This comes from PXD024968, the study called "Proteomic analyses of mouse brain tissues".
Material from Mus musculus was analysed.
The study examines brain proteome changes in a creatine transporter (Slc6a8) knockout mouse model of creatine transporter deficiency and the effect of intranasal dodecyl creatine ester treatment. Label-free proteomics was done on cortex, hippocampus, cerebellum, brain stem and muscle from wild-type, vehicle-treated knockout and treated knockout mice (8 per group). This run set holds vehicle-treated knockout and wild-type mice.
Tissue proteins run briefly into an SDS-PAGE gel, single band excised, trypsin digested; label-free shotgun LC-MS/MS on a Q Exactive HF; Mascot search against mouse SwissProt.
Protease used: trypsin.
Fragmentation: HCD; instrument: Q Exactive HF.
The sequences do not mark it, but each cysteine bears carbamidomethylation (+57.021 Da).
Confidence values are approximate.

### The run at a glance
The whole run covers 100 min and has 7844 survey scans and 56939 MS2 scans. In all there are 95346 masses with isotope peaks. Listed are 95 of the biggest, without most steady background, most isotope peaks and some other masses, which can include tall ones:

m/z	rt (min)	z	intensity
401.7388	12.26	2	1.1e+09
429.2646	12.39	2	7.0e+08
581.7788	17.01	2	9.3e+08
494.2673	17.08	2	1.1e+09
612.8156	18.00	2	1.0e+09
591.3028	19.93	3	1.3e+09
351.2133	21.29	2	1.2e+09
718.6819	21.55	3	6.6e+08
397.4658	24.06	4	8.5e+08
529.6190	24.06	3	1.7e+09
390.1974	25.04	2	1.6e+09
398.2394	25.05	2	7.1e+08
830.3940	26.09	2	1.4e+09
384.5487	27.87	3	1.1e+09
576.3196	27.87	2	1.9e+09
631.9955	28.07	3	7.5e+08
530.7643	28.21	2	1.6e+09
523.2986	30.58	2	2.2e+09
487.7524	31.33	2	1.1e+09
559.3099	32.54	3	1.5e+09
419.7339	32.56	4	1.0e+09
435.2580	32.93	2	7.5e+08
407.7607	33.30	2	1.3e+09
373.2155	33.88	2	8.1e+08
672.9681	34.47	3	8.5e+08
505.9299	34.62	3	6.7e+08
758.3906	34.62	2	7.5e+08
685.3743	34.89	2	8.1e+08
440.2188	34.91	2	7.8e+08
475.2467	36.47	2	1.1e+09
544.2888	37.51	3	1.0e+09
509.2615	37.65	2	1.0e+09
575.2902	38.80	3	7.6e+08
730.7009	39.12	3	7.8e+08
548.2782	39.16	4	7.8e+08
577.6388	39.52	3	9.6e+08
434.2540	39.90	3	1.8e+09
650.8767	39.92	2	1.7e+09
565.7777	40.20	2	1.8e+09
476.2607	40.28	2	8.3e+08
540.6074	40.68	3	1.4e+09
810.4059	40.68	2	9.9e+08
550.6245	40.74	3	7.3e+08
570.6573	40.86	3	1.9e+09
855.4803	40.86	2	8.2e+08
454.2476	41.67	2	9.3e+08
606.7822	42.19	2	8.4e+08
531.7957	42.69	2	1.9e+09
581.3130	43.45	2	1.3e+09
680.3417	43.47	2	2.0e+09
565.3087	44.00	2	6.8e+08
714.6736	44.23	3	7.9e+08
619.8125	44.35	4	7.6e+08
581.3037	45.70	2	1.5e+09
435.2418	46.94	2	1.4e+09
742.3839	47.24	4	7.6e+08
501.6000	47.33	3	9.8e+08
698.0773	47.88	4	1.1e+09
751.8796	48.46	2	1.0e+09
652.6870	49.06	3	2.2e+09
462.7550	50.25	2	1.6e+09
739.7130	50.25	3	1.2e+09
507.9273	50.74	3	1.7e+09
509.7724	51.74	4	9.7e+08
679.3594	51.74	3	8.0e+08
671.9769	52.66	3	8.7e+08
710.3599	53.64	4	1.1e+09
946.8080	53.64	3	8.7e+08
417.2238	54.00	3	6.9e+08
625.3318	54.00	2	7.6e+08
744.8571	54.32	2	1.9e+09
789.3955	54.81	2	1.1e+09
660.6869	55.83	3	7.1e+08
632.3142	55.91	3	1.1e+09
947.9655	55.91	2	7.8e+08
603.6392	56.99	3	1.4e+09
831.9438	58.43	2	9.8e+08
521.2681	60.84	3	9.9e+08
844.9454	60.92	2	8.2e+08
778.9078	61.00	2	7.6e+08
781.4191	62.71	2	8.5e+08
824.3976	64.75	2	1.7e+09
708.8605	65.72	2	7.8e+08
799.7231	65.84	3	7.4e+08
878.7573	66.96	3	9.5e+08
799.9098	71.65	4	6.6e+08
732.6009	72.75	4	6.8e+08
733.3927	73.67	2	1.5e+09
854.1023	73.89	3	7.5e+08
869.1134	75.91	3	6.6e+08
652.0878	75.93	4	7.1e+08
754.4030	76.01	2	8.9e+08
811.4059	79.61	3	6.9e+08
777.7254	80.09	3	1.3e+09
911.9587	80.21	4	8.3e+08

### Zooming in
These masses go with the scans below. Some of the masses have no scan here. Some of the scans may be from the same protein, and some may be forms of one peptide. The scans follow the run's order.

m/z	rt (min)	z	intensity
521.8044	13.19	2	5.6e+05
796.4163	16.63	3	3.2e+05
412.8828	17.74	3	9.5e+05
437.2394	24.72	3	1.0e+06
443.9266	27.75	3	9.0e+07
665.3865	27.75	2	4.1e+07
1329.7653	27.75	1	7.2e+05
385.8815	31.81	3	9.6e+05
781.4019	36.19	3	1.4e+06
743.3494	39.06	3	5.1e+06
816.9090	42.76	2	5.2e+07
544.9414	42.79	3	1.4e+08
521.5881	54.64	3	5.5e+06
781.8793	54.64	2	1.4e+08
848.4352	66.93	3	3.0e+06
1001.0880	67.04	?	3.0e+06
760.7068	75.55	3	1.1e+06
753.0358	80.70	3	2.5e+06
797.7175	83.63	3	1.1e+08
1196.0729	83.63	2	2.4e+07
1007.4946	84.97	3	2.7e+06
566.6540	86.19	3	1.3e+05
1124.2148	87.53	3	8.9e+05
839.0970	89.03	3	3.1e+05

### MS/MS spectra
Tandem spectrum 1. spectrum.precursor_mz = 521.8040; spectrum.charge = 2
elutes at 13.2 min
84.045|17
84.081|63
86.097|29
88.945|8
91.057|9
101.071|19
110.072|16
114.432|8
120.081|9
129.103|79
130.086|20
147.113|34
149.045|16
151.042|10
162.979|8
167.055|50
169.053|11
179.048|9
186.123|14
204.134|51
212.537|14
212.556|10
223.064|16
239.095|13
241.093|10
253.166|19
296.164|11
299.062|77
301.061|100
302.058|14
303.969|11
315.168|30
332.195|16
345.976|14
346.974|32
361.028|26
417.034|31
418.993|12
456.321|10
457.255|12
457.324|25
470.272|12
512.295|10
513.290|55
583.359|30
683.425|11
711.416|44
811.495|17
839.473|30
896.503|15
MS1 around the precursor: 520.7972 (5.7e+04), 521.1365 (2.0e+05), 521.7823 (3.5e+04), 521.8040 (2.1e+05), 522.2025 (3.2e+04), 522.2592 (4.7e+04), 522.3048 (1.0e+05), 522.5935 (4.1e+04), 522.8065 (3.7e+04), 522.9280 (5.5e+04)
ID: LREALQQGK
Conf.: very high
Source protein: Pre-B-cell leukemia transcription factor-interacting protein 1 (Pbxip1, Q3TVI8)
Annotated peaks:
147.113,y1
204.134,y2
332.195,y3
470.272,b4
583.359,b5
711.416,b6
839.473,b7
896.503,b8
129.103,y1-H2O
130.086,y1-NH3
186.123,y2-H2O
315.168,y3-NH3
253.166,b2-NH3
683.425,a6
513.290,parent-NH3^2+
84.045,immonium E-H2O
84.081,immonium K-NH3
86.097,immonium L/I
101.071,immonium Q

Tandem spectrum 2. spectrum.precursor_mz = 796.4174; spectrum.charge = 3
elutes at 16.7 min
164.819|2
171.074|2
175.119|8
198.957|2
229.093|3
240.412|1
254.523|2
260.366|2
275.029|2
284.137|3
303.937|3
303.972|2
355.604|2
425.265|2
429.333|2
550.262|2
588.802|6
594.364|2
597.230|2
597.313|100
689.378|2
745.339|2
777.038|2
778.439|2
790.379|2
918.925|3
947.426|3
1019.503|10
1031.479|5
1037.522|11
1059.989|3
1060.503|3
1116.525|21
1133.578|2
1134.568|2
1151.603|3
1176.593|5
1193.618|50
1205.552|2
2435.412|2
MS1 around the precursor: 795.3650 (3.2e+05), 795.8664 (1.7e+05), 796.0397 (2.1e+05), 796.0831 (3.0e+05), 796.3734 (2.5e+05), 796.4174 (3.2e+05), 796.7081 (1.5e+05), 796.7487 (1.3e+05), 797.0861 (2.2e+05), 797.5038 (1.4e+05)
ID: unidentified

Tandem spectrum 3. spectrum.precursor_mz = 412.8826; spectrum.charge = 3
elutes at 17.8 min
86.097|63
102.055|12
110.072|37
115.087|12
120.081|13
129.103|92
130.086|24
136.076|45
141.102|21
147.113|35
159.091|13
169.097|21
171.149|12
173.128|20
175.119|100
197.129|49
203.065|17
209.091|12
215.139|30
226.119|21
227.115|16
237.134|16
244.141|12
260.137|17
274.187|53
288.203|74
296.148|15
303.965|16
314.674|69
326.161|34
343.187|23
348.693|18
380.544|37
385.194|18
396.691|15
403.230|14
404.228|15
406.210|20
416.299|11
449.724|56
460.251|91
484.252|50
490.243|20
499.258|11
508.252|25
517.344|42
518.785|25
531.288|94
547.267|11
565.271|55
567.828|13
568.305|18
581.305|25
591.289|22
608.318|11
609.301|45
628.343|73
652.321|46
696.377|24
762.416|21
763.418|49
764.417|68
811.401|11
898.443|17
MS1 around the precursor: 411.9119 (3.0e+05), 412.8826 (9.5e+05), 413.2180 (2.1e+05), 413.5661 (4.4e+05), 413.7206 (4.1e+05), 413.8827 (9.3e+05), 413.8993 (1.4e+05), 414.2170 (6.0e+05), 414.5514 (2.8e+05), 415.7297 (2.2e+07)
ID: SRYTTPAGEVR
Conf.: very high
Source protein: Puromycin-sensitive aminopeptidase (Npepps, Q11011)
Annotated peaks:
175.119,y1
274.187,y2
403.230,y3
460.251,y4
531.288,y5
628.343,y6
314.674,y6^2+
244.141,b2
508.252,b4
609.301,b5
227.115,b2-NH3
490.243,b4-H2O
591.289,b5-H2O
296.148,b5-H2O^2+
581.305,a5
226.119,internal-PAG
102.055,immonium E
136.076,immonium Y

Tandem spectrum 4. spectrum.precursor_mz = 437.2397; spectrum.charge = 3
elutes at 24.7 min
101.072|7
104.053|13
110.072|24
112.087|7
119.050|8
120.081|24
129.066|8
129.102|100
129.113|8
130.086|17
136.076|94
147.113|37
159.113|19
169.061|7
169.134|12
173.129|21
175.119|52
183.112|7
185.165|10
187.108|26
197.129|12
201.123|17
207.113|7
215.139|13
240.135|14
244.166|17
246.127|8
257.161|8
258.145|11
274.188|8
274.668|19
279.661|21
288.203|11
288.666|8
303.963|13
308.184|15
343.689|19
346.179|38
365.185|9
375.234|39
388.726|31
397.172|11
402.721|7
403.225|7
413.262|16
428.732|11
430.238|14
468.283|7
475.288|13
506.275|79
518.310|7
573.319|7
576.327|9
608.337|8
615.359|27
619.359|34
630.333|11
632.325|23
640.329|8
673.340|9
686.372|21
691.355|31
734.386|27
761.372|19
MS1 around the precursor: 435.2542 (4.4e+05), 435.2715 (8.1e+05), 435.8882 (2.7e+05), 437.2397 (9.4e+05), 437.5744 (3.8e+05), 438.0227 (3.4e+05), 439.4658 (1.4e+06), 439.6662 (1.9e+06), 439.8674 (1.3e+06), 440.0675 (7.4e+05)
ID: RQKYDIMTVR
Conf.: very high
Source protein: a variant or close relative of Troponin T, fast skeletal muscle (Tnnt3, Q9QZ47)
Annotated peaks:
175.119,y1
274.188,y2
375.234,y3
506.275,y4
619.359,y5
734.386,y6
413.262,b3
576.327,b4
288.666,b4^2+
691.355,b5
346.179,b5^2+
402.721,b6^2+
257.161,y2-NH3
279.661,b4-H2O^2+
673.340,b5-H2O
129.113,a1
173.129,internal-TV-CO
183.112,internal-TV-H2O
201.123,internal-TV
101.072,immonium Q
104.053,immonium M
112.087,immonium R-NH3
136.076,immonium Y
403.225,b6^2+ 13C

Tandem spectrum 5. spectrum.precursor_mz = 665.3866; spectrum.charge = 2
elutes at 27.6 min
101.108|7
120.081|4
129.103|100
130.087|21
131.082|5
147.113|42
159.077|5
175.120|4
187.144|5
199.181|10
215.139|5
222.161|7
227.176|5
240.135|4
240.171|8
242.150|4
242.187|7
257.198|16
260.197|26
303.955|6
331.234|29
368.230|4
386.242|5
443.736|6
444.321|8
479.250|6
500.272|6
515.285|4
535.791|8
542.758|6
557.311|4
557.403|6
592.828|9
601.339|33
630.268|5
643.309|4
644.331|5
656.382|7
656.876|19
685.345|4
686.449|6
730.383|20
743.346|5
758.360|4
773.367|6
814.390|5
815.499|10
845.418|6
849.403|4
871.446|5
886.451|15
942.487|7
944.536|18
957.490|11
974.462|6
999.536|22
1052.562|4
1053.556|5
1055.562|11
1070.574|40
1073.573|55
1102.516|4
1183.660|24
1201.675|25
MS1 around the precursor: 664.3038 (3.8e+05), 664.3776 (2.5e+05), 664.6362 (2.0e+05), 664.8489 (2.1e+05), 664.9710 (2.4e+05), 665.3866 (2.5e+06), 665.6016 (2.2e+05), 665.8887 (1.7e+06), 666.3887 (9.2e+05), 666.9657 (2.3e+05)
ID: KKEEEELIALK
Conf.: very high
Source protein: Troponin T, fast skeletal muscle (Tnnt3, Q9QZ47) (or a close relative)
Annotated peaks:
147.113,y1
260.197,y2
331.234,y3
444.321,y4
557.403,y5
686.449,y6
815.499,y7
944.536,y8
1073.573,y9
1201.675,y10
601.339,y10^2+
257.198,b2
386.242,b3
515.285,b4
644.331,b5
773.367,b6
886.451,b7
443.736,b7^2+
999.536,b8
500.272,b8^2+
1070.574,b9
535.791,b9^2+
1183.660,b10
129.103,y1-H2O
130.087,y1-NH3
242.187,y2-H2O
1055.562,y9-H2O
592.828,y10-NH3^2+
240.171,b2-NH3
368.230,b3-H2O
1052.562,b9-H2O
1053.556,b9-NH3
101.108,a1
656.382,parent-H2O^2+
656.876,parent-NH3^2+
199.181,internal-LI-CO
227.176,internal-LI

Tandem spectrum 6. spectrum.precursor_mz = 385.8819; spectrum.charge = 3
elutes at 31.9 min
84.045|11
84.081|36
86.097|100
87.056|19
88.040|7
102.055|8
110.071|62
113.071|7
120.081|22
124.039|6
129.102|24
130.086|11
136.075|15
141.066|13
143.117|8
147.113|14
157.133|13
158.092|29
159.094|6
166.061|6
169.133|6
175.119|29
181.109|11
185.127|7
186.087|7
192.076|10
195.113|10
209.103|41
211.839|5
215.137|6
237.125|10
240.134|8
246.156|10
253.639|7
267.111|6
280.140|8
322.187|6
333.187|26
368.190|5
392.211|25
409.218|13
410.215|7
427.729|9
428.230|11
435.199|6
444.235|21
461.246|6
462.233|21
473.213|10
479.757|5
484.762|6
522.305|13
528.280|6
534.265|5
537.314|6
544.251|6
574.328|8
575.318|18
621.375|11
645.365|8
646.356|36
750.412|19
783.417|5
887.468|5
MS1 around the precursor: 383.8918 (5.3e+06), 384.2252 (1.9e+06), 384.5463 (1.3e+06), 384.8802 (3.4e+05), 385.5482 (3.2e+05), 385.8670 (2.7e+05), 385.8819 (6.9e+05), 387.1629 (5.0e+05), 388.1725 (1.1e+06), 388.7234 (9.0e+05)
ID: VPAHEVLFSR with an M+1 precursor
Conf.: high
Source protein: Dysferlin (Dysf, Q9ESD7)
Annotated peaks:
175.119,y1
409.218,y3
522.305,y4
621.375,y5
750.412,y6
887.468,y7
444.235,y7^2+
479.757,y8^2+
528.280,y9^2+
534.265,b5
158.092,y1-NH3
169.133,a2
435.199,internal-PAHE
84.045,immonium E-H2O
86.097,immonium L/I
102.055,immonium E
110.071,immonium H
120.081,immonium F
159.094,y1-NH3 13C
Probable co-eluting peptide: NALAHALQSAR [z=3] - b2 186.087, y2 246.156, y3 333.187, y4 461.246, y5 574.328, y6 645.365

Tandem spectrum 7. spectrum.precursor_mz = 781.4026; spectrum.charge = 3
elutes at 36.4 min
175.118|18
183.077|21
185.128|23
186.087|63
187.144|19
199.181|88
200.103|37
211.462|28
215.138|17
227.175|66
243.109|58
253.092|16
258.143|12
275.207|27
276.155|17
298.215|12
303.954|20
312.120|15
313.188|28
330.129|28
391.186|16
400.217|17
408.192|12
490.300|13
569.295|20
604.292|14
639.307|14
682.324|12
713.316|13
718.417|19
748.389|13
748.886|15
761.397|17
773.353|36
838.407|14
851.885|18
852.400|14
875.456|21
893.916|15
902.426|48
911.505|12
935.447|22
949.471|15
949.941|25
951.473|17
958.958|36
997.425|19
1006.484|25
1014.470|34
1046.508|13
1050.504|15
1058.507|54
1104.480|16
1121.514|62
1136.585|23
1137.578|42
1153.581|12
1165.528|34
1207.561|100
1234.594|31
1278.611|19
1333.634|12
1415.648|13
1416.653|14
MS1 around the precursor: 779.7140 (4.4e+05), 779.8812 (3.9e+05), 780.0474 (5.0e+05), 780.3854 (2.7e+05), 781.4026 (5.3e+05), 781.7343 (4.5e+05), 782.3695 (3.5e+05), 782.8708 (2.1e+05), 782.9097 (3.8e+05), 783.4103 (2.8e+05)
ID: ILAQITGTEHLTESENDNTKK
Conf.: very high
Source protein: PDZ and LIM domain 5 (Pdlim5, Q9CRA2)
Annotated peaks:
275.207,y2
490.300,y4
935.447,y8
1165.528,y10
1278.611,y11
1415.648,y12
851.885,y15^2+
902.426,y16^2+
958.958,y17^2+
682.324,y18^3+
1058.507,y19^2+
227.175,b2
298.215,b3
893.916,y16-NH3^2+
949.941,y17-H2O^2+
1014.470,y18-NH3^2+
199.181,a2
313.188,internal-LAQ
400.217,internal-QITG
1416.653,y12 13C

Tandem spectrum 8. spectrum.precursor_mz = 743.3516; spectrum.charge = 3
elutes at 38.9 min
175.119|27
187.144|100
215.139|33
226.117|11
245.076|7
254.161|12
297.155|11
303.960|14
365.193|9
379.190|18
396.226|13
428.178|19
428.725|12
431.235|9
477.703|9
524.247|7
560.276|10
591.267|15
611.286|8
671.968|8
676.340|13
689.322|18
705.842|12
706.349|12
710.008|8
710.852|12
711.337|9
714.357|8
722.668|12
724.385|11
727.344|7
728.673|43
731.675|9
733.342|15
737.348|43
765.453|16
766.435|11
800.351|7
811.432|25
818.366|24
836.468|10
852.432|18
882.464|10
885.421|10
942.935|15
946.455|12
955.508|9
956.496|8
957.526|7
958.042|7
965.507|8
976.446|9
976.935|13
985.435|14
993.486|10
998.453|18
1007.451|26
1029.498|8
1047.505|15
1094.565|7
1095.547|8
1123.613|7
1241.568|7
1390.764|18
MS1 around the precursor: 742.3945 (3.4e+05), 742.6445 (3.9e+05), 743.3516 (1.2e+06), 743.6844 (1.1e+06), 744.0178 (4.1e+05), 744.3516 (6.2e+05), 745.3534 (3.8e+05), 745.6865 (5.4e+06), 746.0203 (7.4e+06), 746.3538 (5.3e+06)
ID: no peptide assigned

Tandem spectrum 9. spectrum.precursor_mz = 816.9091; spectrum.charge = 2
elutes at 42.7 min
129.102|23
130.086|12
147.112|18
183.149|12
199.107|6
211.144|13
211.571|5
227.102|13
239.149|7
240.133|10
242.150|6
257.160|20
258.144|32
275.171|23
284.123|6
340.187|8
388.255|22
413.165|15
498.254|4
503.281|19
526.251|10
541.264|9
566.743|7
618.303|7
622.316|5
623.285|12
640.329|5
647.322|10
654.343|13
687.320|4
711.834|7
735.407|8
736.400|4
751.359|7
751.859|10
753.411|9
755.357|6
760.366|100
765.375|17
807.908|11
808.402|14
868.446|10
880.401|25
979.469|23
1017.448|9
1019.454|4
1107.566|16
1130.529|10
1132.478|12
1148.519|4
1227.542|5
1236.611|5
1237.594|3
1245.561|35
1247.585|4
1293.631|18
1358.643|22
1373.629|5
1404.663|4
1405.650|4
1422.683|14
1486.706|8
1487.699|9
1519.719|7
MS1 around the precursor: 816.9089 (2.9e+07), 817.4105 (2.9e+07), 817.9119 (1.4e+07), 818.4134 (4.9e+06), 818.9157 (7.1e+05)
ID: IPEGEKVDFDDIQK
Conf.: very high
Source protein: Troponin T, fast skeletal muscle (Tnnt3, Q9QZ47)
Annotated peaks:
147.112,y1
275.171,y2
388.255,y3
503.281,y4
618.303,y5
765.375,y6
880.401,y7
979.469,y8
1107.566,y9
1236.611,y10
1293.631,y11
647.322,y11^2+
1422.683,y12
711.834,y12^2+
1519.719,y13
760.366,y13^2+
211.144,b2
340.187,b3
526.251,b5
654.343,b6
753.411,b7
868.446,b8
1130.529,b10
1245.561,b11
623.285,b11^2+
1358.643,b12
1486.706,b13
129.102,y1-H2O
130.086,y1-NH3
257.160,y2-H2O
258.144,y2-NH3
1404.663,y12-H2O
1405.650,y12-NH3
751.359,y13-H2O^2+
751.859,y13-NH3^2+
735.407,b7-H2O
1227.542,b11-H2O
183.149,a2
498.254,a5
807.908,parent-H2O^2+
808.402,parent-NH3^2+
199.107,internal-PE-CO
227.102,internal-PE
242.150,internal-IQ
284.123,internal-PEG
413.165,internal-PEGE
541.264,internal-PEGEK
640.329,internal-PEGEKV
1487.699,b13 13C

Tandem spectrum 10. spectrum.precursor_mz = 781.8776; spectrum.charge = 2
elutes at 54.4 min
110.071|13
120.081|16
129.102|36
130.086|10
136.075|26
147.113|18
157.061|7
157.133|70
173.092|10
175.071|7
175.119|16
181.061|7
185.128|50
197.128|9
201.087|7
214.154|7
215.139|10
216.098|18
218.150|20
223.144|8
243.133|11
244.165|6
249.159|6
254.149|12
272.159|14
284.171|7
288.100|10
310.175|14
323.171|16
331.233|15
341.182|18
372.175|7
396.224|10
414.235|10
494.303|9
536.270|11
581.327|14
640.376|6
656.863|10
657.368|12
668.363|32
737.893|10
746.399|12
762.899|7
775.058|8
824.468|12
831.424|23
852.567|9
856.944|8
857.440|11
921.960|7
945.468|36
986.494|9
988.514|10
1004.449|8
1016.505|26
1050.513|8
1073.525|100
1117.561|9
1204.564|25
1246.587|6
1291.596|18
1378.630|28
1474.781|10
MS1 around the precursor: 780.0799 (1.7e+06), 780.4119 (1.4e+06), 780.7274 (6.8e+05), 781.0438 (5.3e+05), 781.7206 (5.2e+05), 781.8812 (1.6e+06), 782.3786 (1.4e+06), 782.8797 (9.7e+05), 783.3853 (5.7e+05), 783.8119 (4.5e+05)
ID: ALSSMGANYSSYLAK
Conf.: very high
Source protein: Troponin T, fast skeletal muscle (Tnnt3, Q9QZ47)
Annotated peaks:
147.113,y1
218.150,y2
331.233,y3
581.327,y5
668.363,y6
831.424,y7
945.468,y8
1016.505,y9
1073.525,y10
1204.564,y11
1291.596,y12
1378.630,y13
185.128,b2
272.159,b3
129.102,y1-H2O
130.086,y1-NH3
254.149,b3-H2O
341.182,b4-H2O
157.133,a2
244.165,a3
157.061,internal-SS-H2O
175.071,internal-SS
136.075,immonium Y

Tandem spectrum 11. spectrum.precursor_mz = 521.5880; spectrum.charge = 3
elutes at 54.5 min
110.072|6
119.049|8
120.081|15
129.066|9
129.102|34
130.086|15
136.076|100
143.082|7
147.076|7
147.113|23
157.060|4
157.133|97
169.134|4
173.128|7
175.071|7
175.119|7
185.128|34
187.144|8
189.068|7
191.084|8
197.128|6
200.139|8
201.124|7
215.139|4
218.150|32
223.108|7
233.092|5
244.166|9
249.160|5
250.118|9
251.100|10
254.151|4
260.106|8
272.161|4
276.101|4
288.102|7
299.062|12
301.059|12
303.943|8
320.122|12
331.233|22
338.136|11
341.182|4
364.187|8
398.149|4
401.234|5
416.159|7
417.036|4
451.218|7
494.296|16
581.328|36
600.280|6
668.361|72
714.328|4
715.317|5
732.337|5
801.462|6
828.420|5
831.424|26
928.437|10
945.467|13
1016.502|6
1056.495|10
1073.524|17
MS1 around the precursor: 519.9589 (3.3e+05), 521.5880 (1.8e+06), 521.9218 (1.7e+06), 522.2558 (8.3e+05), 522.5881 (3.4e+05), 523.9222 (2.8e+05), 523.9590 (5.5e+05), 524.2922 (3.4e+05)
The same neutral mass as scan 10, at another charge and at about the same time. Recurring here: that scan's y2, y3, y5, y6, y7, y8, y9 and y10.
ID: ALSSMGANYSSYLAK
Conf.: very high
Source protein: Troponin T, fast skeletal muscle (Tnnt3, Q9QZ47)
Annotated peaks:
147.113,y1
218.150,y2
331.233,y3
494.296,y4
581.328,y5
668.361,y6
831.424,y7
945.467,y8
1016.502,y9
1073.524,y10
185.128,b2
272.161,b3
732.337,b8
129.102,y1-H2O
130.086,y1-NH3
200.139,y2-H2O
201.124,y2-NH3
928.437,y8-NH3
1056.495,y10-NH3
254.151,b3-H2O
341.182,b4-H2O
600.280,b7-H2O
714.328,b8-H2O
157.133,a2
244.166,a3
129.066,internal-GA
147.076,internal-SS-CO
157.060,internal-SS-H2O
175.071,internal-SS
189.068,internal-MG
223.108,internal-YS-CO
233.092,internal-YS-H2O
251.100,internal-YS
260.106,internal-MGA
276.101,internal-SMG
320.122,internal-YSS-H2O
338.136,internal-YSS
364.187,internal-SYL
451.218,internal-SSYL
136.076,immonium Y

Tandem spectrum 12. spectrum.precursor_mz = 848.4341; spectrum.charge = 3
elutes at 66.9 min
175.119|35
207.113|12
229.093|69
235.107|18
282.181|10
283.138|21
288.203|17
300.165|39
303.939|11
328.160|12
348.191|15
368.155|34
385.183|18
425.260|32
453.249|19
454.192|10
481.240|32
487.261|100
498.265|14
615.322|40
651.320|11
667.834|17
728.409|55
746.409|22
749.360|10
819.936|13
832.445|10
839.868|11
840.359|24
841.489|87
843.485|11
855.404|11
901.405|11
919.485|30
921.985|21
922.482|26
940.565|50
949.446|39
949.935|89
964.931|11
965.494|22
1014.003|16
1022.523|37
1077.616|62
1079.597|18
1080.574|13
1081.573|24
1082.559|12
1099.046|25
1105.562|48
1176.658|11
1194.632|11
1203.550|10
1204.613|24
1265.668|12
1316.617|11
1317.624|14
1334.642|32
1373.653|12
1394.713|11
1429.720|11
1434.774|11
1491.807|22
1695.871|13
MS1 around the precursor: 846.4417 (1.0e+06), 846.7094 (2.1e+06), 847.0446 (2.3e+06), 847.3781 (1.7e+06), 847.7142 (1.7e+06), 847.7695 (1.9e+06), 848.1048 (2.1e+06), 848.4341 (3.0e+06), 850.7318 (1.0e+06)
ID: unassigned

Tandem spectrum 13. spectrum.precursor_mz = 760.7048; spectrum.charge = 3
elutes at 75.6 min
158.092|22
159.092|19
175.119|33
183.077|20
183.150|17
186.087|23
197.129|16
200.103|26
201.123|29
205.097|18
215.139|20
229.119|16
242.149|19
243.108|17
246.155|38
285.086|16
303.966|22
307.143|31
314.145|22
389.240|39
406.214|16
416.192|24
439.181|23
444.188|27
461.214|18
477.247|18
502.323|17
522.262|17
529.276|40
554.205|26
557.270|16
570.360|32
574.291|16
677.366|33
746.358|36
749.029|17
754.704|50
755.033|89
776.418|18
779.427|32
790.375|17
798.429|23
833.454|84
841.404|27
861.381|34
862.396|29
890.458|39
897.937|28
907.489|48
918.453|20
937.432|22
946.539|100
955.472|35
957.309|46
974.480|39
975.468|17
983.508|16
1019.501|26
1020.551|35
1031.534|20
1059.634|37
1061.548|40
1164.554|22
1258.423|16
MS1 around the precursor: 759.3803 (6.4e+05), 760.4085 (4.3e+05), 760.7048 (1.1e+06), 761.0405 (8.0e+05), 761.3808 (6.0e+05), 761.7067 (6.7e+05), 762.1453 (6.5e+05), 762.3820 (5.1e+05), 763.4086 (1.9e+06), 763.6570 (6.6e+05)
ID: QNKDLMELQALIDSHFEAR + a sodium ion in place of a proton (+21.982 Da) (site open)
Conf.: high
Source protein: Troponin T, fast skeletal muscle (Tnnt3, Q9QZ47)
Annotated peaks:
175.119,y1
246.155,y2
522.262,y4
746.358,y6
861.381,y7
974.480,y8
841.404,y14^2+
897.937,y15^2+
955.472,y16^2+
1019.501,y17^2+
243.108,b2
158.092,y1-NH3
754.704,parent-H2O^3+
755.033,parent-NH3^3+

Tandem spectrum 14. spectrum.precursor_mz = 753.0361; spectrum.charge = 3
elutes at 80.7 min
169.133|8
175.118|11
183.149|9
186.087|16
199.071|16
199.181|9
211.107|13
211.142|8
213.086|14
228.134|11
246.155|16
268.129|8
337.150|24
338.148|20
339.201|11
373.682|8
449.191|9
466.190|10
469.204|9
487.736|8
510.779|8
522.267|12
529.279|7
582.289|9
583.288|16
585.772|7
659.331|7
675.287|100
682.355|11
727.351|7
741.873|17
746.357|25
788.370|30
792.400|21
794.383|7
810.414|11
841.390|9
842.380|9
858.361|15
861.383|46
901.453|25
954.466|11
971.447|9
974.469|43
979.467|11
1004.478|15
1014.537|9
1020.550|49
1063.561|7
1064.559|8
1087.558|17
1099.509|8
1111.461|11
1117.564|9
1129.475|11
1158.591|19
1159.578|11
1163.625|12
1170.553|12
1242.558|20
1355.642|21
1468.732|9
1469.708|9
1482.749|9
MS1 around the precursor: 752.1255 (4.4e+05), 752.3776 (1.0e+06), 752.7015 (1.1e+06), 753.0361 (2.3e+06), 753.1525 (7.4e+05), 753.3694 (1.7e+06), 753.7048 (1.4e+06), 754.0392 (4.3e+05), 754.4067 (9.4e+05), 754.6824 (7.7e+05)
Against scan 13, this peptide measures about 23.01 Da lighter. Shared peaks include scan 13's y1, y2, y4, y6, y7 and y8.
ID: [-17.0265]-QNKDLM[+15.9949]ELQALIDSHFEAR
Conf.: very high
Source protein: Troponin T, fast skeletal muscle (Tnnt3, Q9QZ47)
Annotated peaks:
175.118,y1
246.155,y2
522.267,y4
659.331,y5
746.357,y6
373.682,y6^2+
861.383,y7
974.469,y8
487.736,y8^2+
1087.558,y9
1158.591,y10
469.204,b4
582.289,b5
858.361,b7
971.447,b8
1099.509,b9
1170.553,b10
585.772,b10^2+
337.150,b3-NH3

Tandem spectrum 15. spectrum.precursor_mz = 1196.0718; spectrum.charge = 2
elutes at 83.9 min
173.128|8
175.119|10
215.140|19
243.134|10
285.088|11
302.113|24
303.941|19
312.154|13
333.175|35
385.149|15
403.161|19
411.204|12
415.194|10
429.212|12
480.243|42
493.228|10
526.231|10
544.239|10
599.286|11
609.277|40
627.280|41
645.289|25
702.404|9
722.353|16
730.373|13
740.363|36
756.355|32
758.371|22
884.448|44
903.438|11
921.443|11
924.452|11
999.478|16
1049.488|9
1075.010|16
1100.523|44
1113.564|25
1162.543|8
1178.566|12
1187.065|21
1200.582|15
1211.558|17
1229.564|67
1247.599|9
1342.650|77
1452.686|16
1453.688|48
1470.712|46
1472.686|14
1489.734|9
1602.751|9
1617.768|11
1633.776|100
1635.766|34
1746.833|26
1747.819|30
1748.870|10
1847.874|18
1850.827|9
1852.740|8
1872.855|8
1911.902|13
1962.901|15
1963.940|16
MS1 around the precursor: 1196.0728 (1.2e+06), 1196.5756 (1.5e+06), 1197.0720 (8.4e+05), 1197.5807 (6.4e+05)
ID: ELWDTLYQLETDKFEFGEK
Conf.: very high
Source protein: Troponin T, fast skeletal muscle (Tnnt3, Q9QZ47)
Annotated peaks:
333.175,y3
480.243,y4
609.277,y5
756.355,y6
884.448,y7
999.478,y8
1100.523,y9
1229.564,y10
1342.650,y11
1470.712,y12
1633.776,y13
1746.833,y14
1847.874,y15
924.452,y15^2+
1962.901,y16
1075.010,y17^2+
243.134,b2
429.212,b3
544.239,b4
645.289,b5
758.371,b6
921.443,b7
1049.488,b8
1635.766,b13
1911.902,b15
1211.558,y10-H2O
1452.686,y12-H2O
1453.688,y12-NH3
411.204,b3-H2O
526.231,b4-H2O
627.280,b5-H2O
740.363,b6-H2O
903.438,b7-H2O
1617.768,b13-H2O
215.140,a2
730.373,a6
1187.065,parent-H2O^2+
302.113,internal-WD
385.149,internal-WDT-H2O
403.161,internal-WDT
415.194,internal-LWD
493.228,internal-DTLY

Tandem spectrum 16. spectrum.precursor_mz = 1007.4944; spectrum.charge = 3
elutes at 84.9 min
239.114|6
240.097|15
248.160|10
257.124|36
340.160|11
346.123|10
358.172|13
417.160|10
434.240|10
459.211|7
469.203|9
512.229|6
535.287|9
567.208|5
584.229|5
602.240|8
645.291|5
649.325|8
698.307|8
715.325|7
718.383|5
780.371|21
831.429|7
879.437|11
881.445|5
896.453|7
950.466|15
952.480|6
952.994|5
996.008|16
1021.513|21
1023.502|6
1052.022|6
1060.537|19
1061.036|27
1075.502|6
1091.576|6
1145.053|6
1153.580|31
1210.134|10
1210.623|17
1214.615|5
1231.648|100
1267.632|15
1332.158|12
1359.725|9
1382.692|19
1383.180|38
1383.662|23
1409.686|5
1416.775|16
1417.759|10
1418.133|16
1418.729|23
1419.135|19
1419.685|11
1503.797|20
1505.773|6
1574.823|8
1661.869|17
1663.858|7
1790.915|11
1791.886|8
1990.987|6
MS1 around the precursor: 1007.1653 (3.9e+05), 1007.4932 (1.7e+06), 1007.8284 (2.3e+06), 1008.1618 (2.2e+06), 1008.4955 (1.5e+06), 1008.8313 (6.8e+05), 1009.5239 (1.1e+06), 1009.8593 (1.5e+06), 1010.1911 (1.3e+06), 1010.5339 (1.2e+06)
ID: NAATEDLWESLESASGKPIAAVMNTWTK
Conf.: very high
Source protein: Puromycin-sensitive aminopeptidase (Npepps, Q11011)
Annotated peaks:
248.160,y2
434.240,y3
535.287,y4
649.325,y5
780.371,y6
879.437,y7
950.466,y8
1021.513,y9
1231.648,y11
1416.775,y13
1503.797,y14
1574.823,y15
1661.869,y16
831.429,y16^2+
1790.915,y17
996.008,y19^2+
1060.537,y20^2+
1153.580,y21^2+
1267.632,y23^2+
1332.158,y24^2+
1382.692,y25^2+
257.124,b3
358.172,b4
602.240,b6
715.325,b7
1214.615,y11-NH3
1052.022,y20-NH3^2+
1145.053,y21-NH3^2+
1409.686,y26-NH3^2+
239.114,b3-H2O
240.097,b3-NH3
340.160,b4-H2O
469.203,b5-H2O
584.229,b6-H2O
698.307,b7-NH3
346.123,internal-TED
417.160,internal-ATED
459.211,internal-TEDL
1061.036,y20^2+ 13C

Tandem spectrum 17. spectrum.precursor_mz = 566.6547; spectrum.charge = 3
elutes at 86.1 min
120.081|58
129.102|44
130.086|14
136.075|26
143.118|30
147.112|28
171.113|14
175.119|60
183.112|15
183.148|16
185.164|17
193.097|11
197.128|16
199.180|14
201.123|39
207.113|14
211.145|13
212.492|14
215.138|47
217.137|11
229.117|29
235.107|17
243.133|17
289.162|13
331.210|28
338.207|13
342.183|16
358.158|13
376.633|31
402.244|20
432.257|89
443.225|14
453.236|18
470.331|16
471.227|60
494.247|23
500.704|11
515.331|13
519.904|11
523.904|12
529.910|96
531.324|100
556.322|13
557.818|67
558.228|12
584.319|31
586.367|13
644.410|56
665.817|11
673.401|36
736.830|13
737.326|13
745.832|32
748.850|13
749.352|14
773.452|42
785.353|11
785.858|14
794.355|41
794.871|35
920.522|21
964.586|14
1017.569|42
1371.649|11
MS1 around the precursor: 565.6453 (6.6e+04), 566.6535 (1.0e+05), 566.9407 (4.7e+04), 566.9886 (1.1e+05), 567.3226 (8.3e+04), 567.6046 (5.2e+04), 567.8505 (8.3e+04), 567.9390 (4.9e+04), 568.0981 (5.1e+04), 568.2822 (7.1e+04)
ID: ELIDLPPFEIVTGVR
Conf.: very high
Source protein: C->U-editing enzyme APOBEC-2 (Apobec2, Q9WV35)
Annotated peaks:
175.119,y1
331.210,y3
432.257,y4
531.324,y5
644.410,y6
773.452,y7
920.522,y8
1017.569,y9
557.818,y10^2+
243.133,b2
338.207,b3-H2O
453.236,b4-H2O
215.138,a2
183.112,internal-VT-H2O
183.148,internal-LP-CO
201.123,internal-VT
211.145,internal-LP
229.117,internal-ID
342.183,internal-PPF
471.227,internal-PPFE
120.081,immonium F

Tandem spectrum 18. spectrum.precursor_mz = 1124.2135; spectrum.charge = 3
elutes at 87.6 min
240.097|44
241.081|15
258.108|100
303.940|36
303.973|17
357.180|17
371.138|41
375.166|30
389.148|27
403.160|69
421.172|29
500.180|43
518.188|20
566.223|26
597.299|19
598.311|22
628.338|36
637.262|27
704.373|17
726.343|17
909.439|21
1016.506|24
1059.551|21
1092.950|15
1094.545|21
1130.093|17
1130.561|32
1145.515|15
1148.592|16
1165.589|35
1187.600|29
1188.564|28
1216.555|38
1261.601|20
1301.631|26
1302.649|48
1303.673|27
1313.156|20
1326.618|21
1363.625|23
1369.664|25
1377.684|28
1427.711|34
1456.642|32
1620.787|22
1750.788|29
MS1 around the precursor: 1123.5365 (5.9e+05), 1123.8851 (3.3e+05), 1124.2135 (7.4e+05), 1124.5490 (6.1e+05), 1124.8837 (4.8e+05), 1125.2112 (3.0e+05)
ID: EQYYAIEVDPVLTVEEKFPYMVEWYTK with an M+1 precursor
Conf.: high
Source protein: Cytosolic 5'-nucleotidase 3A (Nt5c3a, Q9D020)
Annotated peaks:
597.299,y4
726.343,y5
1216.555,y9
1363.625,y10
1130.093,y18^2+
1187.600,y19^2+
1301.631,y21^2+
258.108,b2
421.172,b3
1620.787,b14
240.097,b2-H2O
241.081,b2-NH3
403.160,b3-H2O
566.223,b4-H2O
637.262,b5-H2O

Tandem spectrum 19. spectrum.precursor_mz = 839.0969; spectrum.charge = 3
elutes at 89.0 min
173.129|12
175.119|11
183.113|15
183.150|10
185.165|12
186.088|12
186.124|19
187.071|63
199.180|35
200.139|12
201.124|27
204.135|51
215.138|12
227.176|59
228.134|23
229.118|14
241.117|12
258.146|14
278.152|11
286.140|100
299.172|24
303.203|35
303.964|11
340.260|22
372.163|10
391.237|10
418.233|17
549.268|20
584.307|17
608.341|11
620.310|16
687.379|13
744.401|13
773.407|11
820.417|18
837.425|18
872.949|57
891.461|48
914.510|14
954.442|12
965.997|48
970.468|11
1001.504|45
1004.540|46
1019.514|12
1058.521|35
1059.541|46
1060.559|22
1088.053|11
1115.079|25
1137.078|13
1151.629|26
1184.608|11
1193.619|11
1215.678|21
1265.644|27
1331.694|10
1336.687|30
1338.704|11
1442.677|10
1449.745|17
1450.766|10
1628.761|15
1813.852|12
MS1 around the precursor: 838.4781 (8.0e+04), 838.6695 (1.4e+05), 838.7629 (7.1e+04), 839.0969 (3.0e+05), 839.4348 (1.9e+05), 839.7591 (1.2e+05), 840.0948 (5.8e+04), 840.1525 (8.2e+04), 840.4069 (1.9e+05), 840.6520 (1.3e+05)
ID: no reliable match

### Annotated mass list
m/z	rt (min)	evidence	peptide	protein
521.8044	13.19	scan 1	LREALQQGK	Pbxip1
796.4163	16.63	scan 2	not assigned	-
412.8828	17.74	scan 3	SRYTTPAGEVR	Npepps
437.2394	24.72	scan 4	RQKYDIMTVR	a variant or close relative of Tnnt3
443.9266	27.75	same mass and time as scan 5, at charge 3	KKEEEELIALK	Tnnt3 (or a close relative)
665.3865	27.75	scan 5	KKEEEELIALK	Tnnt3 (or a close relative)
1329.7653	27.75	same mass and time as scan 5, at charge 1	KKEEEELIALK	Tnnt3 (or a close relative)
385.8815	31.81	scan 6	VPAHEVLFSR with an M+1 precursor	Dysf
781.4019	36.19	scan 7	ILAQITGTEHLTESENDNTKK	Pdlim5
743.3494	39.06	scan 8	not assigned	-
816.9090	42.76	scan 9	IPEGEKVDFDDIQK	Tnnt3
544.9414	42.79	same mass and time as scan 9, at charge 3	IPEGEKVDFDDIQK	Tnnt3
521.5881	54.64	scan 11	ALSSMGANYSSYLAK	Tnnt3
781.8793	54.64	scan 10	ALSSMGANYSSYLAK	Tnnt3
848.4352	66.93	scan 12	not assigned	-
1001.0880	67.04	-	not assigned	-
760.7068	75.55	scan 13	QNKDLMELQALIDSHFEAR with a sodium ion in place of a proton (+21.982 Da); the site is not settled	Tnnt3
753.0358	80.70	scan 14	[-17.0265]-QNKDLM[+15.9949]ELQALIDSHFEAR	Tnnt3
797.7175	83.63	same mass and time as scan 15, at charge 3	ELWDTLYQLETDKFEFGEK	Tnnt3
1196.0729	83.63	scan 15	ELWDTLYQLETDKFEFGEK	Tnnt3
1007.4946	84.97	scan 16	NAATEDLWESLESASGKPIAAVMNTWTK	Npepps
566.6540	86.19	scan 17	ELIDLPPFEIVTGVR	Apobec2
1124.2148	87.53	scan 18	EQYYAIEVDPVLTVEEKFPYMVEWYTK with an M+1 precursor	Nt5c3a
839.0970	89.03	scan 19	not assigned	-

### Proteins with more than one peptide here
- Scans 3 and 16: 2 peptides of Puromycin-sensitive aminopeptidase (Npepps, Q11011). These scans cover residues 163-173 and 473-500 of its 920 residues.
- Scans 4, 5, 9, 10, 11, 13, 14 and 15: 6 peptides of Troponin T, fast skeletal muscle (Tnnt3, Q9QZ47) or of its close relatives.